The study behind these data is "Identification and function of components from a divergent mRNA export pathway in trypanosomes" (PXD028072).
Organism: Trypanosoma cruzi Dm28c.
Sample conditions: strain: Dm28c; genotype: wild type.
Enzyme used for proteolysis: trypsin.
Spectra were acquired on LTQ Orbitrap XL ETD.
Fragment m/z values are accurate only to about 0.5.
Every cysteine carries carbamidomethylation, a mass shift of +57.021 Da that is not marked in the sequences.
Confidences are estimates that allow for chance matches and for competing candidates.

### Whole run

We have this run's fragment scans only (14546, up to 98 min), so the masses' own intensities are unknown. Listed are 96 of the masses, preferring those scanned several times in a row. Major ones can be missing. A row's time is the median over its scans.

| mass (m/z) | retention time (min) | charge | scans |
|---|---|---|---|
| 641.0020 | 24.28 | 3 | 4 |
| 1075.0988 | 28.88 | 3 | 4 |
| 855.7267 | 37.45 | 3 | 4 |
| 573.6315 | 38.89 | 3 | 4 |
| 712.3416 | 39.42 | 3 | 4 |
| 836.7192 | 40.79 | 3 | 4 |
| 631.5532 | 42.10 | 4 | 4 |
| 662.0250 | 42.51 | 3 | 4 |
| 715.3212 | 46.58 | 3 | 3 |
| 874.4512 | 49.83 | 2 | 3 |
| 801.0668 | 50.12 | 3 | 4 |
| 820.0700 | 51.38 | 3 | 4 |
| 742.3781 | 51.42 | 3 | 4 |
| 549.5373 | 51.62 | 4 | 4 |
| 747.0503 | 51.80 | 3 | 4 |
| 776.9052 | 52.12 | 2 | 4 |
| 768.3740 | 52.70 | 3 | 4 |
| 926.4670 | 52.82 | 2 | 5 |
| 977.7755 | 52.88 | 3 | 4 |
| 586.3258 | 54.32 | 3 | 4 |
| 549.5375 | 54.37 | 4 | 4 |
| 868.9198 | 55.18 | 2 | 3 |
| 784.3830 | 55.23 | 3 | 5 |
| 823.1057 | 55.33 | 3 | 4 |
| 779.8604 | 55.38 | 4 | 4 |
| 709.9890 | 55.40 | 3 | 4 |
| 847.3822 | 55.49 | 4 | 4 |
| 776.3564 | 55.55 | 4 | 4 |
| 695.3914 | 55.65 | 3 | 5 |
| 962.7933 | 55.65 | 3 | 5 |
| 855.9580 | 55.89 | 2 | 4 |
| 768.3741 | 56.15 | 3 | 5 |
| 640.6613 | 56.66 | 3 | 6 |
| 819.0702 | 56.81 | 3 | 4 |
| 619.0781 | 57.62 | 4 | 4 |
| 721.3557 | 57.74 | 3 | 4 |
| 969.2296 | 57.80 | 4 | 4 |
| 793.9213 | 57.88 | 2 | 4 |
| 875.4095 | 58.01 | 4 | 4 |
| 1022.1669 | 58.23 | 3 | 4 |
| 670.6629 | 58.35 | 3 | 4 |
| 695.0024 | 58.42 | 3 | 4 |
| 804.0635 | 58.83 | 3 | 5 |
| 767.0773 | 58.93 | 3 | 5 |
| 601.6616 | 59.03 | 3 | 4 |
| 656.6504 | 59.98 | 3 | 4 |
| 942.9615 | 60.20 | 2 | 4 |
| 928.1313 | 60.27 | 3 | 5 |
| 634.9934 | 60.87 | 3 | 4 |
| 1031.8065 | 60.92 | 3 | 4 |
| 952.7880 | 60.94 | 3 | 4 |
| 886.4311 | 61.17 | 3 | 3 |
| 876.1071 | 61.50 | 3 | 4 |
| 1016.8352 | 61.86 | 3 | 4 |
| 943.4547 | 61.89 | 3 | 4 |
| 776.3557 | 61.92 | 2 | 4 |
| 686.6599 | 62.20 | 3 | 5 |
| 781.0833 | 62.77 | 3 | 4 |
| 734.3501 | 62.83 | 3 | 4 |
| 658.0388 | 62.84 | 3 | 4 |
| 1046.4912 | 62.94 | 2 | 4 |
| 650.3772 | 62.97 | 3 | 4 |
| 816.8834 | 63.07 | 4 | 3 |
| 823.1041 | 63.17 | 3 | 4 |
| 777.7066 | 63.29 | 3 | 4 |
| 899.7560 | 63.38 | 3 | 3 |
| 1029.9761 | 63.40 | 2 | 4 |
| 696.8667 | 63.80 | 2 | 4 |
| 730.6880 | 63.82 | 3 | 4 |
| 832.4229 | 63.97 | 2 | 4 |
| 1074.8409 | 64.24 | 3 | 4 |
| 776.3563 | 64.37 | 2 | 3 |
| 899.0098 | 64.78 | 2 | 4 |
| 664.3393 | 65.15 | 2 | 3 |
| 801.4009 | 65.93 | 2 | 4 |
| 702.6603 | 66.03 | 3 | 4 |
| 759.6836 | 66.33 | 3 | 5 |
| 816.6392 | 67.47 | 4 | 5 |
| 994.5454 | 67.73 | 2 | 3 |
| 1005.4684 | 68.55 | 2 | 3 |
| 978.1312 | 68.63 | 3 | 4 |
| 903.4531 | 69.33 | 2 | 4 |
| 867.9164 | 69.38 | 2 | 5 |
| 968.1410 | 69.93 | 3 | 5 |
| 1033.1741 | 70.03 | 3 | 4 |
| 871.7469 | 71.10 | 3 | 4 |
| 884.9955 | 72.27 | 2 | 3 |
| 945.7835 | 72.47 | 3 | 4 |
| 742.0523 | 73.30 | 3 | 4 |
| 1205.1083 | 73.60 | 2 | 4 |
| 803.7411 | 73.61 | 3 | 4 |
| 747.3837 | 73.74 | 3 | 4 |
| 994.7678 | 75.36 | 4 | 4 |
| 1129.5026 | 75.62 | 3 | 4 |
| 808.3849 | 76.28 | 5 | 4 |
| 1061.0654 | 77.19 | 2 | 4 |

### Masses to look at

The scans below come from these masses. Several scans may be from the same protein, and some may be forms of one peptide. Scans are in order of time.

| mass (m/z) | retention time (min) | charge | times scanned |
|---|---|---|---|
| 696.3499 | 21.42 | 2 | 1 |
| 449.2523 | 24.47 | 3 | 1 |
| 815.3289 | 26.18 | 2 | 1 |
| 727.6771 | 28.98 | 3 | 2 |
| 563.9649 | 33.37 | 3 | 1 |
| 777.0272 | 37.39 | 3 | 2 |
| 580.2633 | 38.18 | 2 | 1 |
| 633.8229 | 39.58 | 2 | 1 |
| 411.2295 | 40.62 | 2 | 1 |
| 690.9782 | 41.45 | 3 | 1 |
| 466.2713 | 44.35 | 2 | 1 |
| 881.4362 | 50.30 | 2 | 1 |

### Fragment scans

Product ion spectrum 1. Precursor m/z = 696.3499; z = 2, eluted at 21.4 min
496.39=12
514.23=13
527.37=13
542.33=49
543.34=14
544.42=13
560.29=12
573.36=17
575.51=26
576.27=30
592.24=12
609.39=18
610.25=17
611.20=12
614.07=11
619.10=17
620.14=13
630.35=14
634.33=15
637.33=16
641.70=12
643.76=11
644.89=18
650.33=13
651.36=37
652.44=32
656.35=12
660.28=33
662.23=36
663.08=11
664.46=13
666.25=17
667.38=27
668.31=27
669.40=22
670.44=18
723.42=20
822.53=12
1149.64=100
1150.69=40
Suggested sequence: NKPTEVMTATGSR
Probability: 90%
Also possible: -
Source protein: Prohibitin (TCDM_03718, V5DJR3)
Peak annotations: 542.33 a(5) | 592.24 y(6) | 651.36 b(6)-H2O | 723.42 y(7) | 822.53 y(8) | 1149.64 y(11) | 1150.69 y(11) M+1

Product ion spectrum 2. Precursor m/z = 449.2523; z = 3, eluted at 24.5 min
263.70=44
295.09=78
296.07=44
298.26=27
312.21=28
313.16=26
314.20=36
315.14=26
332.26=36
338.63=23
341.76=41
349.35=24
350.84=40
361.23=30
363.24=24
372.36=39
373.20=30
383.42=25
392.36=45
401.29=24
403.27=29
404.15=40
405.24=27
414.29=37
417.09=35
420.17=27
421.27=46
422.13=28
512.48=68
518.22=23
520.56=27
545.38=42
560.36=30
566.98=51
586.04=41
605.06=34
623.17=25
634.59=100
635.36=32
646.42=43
Suggested sequence: TGRPNSSTLALTK
Probability: 99%
Also possible: -
Source protein: Uncharacterized protein (TCDM_02643, V5BQQ6)
Peak annotations: 263.70 b(5)++ | 298.26 b(3)-NH3 or b(6)-H2O++ | 350.84 b(7)++ | 361.23 y(3) | 401.29 b(8)++ | 545.38 y(5) | 623.17 y(12)++ | 646.42 y(6)

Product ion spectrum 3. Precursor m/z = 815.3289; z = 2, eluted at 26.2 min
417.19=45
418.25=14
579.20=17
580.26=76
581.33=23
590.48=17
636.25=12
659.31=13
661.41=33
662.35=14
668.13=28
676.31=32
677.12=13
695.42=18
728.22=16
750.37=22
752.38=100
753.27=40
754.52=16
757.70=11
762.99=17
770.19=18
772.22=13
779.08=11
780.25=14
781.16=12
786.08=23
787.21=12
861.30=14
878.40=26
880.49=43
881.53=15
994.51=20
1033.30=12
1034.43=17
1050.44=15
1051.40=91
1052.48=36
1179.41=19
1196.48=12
Suggested sequence: DYGDQGNQGDYGGQR
Probability: 99%
Also possible: -
Source protein: Putative mitochondrial oligo U binding protein TBRGG1 (C3747_89g134, A0A2V2WIW4)
Peak annotations: 417.19 y(4) | 418.25 y(4) M+1 | 579.20 b(5) | 580.26 y(5) | 581.33 y(5) M+1 | 590.48 y(11)++ | 636.25 b(6) | 676.31 y(13)++ | 695.42 y(6) | 750.37 b(7) | 752.38 y(7) | 753.27 y(7) M+1 | 861.30 b(8)-NH3 | 878.40 b(8) | 880.49 y(8) | 881.53 y(8) M+1 | 994.51 y(9) | 1033.30 b(10)-NH3 | 1034.43 y(10)-NH3 | 1050.44 b(10) | 1051.40 y(10) | 1052.48 y(10) M+1 | 1179.41 y(11) | 1196.48 b(11)-NH3

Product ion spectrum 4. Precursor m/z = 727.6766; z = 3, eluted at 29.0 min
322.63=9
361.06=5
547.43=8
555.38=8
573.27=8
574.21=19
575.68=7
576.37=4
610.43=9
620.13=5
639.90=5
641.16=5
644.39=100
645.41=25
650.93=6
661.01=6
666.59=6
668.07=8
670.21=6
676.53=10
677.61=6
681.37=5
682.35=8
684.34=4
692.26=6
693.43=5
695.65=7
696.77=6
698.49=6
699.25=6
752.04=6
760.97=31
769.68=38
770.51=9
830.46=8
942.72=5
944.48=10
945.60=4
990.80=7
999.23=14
Suggested sequence: IALENAHSANSENGEPGESVR
Probability: 90%
Also possible: -
Source protein: Putative mitochondrial oligo U binding protein TBRGG1 (C3747_89g134, A0A2V2WIW4)
Peak annotations: 322.63 y(6)++ | 547.43 y(5) | 610.43 b(12)-H2O++ | 644.39 y(6) | 645.41 y(6) M+1 | 676.53 b(13)++ | 769.68 b(15)++ | 830.46 y(8) | 942.72 y(18)++ | 944.48 y(9) | 945.60 y(9) M+1 | 999.23 y(19)++

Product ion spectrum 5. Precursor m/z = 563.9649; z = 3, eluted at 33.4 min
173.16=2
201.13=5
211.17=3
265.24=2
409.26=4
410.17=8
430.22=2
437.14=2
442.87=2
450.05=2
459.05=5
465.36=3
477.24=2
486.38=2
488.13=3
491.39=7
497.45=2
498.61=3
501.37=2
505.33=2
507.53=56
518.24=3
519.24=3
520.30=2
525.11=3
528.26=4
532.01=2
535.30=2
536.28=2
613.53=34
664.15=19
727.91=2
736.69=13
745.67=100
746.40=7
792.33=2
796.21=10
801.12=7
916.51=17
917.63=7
Suggested sequence: VTYTPVRVDGTPGEAK
Probability: 99%
Also possible: -
Source protein: Uncharacterized protein (TCDM_02643, V5BQQ6)
Peak annotations: 459.05 b(8)++ | 465.36 b(4) | 501.37 y(5) | 507.53 b(9)-H2O++ | 613.53 y(12)++ | 664.15 y(13)++ | 736.69 b(14)++ or y(14)-H2O++ | 745.67 y(14)++ | 796.21 y(15)++ | 916.51 b(8) | 917.63 b(8) M+1

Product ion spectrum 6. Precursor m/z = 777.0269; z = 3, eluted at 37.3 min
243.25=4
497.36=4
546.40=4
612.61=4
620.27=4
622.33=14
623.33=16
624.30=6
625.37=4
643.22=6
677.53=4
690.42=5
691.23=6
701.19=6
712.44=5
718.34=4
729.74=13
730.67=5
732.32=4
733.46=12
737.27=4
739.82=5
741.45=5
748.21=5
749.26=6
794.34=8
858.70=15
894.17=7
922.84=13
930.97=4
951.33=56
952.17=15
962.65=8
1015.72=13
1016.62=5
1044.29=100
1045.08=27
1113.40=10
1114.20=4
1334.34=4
Suggested sequence: NQGEGGAEERPLEGPFDEQAAK
Probability: 99%
Also possible: -
Source protein: a variant or close relative of Putative mitochondrial oligo U binding protein TBRGG1 (C3747_89g134, A0A2V2WIW4)
Peak annotations: 243.25 b(2) | 643.22 y(6)-H2O | 677.53 y(19)+++ | 729.74 y(13)++ | 733.46 y(21)-NH3+++ or y(21)-H2O+++ | 858.70 y(15)++ | 894.17 y(16)++ | 922.84 y(17)++ | 951.33 y(18)++ | 962.65 y(9) | 1015.72 y(19)++ | 1044.29 y(20)++

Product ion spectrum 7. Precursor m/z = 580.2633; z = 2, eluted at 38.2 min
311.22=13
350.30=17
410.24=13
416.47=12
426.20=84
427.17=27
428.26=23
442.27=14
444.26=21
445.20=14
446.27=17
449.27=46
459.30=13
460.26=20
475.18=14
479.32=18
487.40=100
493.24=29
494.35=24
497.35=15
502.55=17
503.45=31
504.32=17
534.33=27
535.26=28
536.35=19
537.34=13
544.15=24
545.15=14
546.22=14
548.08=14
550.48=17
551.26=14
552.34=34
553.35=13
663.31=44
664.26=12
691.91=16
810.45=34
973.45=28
Suggested sequence: SVYFVDGGCR
Probability: 99%
Also possible: -
Source protein: Prohibitin (TCDM_03718, V5DJR3)
Peak annotations: 350.30 b(3) | 449.27 y(4) | 479.32 b(4)-H2O | 487.40 y(8)++ | 497.35 b(4) | 663.31 y(6) | 664.26 y(6) M+1 | 810.45 y(7) | 973.45 y(8)

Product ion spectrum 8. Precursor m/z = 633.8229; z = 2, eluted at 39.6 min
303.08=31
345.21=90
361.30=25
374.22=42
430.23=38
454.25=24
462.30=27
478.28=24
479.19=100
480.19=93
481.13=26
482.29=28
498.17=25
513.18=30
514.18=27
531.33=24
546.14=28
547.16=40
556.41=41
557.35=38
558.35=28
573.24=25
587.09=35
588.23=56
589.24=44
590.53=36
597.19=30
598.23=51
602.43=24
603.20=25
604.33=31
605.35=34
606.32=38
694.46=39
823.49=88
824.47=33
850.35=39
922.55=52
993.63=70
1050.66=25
Suggested sequence: CLAVEYTPVSK
Probability: 98%
Also possible: -
Source protein: Uncharacterized protein (TCDM_02643, V5BQQ6)
Peak annotations: 345.21 b(3) | 430.23 y(4) | 531.33 y(5) | 573.24 b(5) | 694.46 y(6) | 823.49 y(7) | 824.47 y(7) M+1 | 922.55 y(8) | 993.63 y(9)

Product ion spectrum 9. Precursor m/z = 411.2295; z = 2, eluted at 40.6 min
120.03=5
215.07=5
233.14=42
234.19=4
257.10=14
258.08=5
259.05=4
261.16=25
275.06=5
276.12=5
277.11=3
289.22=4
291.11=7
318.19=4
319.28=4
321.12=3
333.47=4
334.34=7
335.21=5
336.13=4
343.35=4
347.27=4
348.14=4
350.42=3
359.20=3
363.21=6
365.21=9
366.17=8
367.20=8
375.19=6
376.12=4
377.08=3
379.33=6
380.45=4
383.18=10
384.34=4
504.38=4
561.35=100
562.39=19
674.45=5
Suggested sequence: FLGDLTR
Probability: 65%
Also possible: -
Source protein: Putative mitochondrial oligo U binding protein TBRGG1 (C3747_89g134, A0A2V2WIW4), if the peptide is right
Peak annotations: 233.14 a(2) | 261.16 b(2) | 318.19 b(3) | 504.38 y(4) | 561.35 y(5) | 562.39 y(5) M+1 | 674.45 y(6)

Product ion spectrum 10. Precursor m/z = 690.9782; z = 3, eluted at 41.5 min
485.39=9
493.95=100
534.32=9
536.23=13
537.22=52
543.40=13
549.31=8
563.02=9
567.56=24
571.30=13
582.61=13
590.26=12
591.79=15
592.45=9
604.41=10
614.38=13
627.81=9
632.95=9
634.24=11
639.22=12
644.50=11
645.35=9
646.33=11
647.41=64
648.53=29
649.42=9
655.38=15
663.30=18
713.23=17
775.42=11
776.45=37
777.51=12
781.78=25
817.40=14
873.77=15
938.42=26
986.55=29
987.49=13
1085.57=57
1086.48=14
Suggested sequence: KDEGSEEYFPIEGENATR
Probability: 99%
Also possible: -
Source protein: Uncharacterized protein (TCDM_02643, V5BQQ6)
Peak annotations: 493.95 y(9)++ | 534.32 b(9)-H2O++ | 543.40 b(9)++ | 567.56 y(10)++ | 590.26 y(5) | 591.79 b(10)++ | 646.33 b(6) | 647.41 y(6) | 713.23 b(12)++ or y(12)++ | 775.42 b(7) | 776.45 y(7) | 777.51 y(7) M+1 | 938.42 b(8) | 986.55 y(9) | 987.49 y(9) M+1 | 1085.57 b(9) | 1086.48 b(9) M+1

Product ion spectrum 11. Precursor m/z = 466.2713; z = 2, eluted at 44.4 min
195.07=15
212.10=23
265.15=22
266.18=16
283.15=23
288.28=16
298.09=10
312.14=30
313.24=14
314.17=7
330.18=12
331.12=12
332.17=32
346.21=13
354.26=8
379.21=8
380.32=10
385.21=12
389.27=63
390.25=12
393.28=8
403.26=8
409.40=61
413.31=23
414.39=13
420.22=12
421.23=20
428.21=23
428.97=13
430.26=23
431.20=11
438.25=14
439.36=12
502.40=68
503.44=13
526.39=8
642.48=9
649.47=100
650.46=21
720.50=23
Suggested sequence: NPAFITLR
Probability: 99%
Also possible: -
Source protein: Prohibitin (TCDM_03718, V5DJR3)
Peak annotations: 195.07 b(2)-NH3 | 212.10 b(2) | 265.15 b(3)-H2O | 283.15 b(3) | 288.28 y(2) | 389.27 y(3) | 390.25 y(3) M+1 | 409.40 y(7)++ | 413.31 b(4)-NH3 | 430.26 b(4) | 502.40 y(4) | 503.44 y(4) M+1 | 526.39 b(5)-NH3 | 649.47 y(5) | 650.46 y(5) M+1 | 720.50 y(6)

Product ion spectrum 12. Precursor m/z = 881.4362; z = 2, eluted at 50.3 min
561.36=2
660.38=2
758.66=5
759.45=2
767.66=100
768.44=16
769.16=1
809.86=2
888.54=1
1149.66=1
Suggested sequence: EVPGTENFEVVETGVR
Probability: 90%
Also possible: -
Source protein: Uncharacterized protein (TCDM_02643, V5BQQ6)
Peak annotations: 561.36 y(5) | 660.38 y(6) | 758.66 y(14)-H2O++ | 759.45 y(7) | 767.66 y(14)++ | 888.54 y(8) | 1149.66 y(10)

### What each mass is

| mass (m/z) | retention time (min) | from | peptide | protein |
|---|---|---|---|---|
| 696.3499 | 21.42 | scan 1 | NKPTEVMTATGSR | Prohibitin (V5DJR3) |
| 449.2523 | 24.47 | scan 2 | TGRPNSSTLALTK | Uncharacterized protein (V5BQQ6) |
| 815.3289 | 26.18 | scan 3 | DYGDQGNQGDYGGQR | Putative mitochondrial oligo U binding protein TBRGG1 (A0A2V2WIW4) |
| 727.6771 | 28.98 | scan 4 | IALENAHSANSENGEPGESVR | Putative mitochondrial oligo U binding protein TBRGG1 (A0A2V2WIW4) |
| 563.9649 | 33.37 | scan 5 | VTYTPVRVDGTPGEAK | Uncharacterized protein (V5BQQ6) |
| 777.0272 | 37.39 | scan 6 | NQGEGGAEERPLEGPFDEQAAK | a variant or close relative of Putative mitochondrial oligo U binding protein TBRGG1 (A0A2V2WIW4) |
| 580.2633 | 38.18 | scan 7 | SVYFVDGGCR | Prohibitin (V5DJR3) |
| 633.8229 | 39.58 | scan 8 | CLAVEYTPVSK | Uncharacterized protein (V5BQQ6) |
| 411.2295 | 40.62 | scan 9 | FLGDLTR (uncertain) | Putative mitochondrial oligo U binding protein TBRGG1 (A0A2V2WIW4), if the peptide is right |
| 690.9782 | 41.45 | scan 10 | KDEGSEEYFPIEGENATR | Uncharacterized protein (V5BQQ6) |
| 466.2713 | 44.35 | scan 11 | NPAFITLR | Prohibitin (V5DJR3) |
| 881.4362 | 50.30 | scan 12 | EVPGTENFEVVETGVR | Uncharacterized protein (V5BQQ6) |

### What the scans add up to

- Scans 1, 7 and 11: 3 peptides of Prohibitin (TCDM_03718, V5DJR3). These scans cover residues 47-56, 92-104 and 252-259 of its 306 residues.
- Scans 2, 5, 8, 10 and 12: 5 peptides of Uncharacterized protein (TCDM_02643, V5BQQ6). These scans cover residues 580-597, 608-618, 686-698, 773-788 and 803-818 of its 914 residues.
- Scans 3, 4 and 6: 3 peptides of Putative mitochondrial oligo U binding protein TBRGG1 (C3747_89g134, A0A2V2WIW4) or of its close relatives. Scan 9 may belong here too.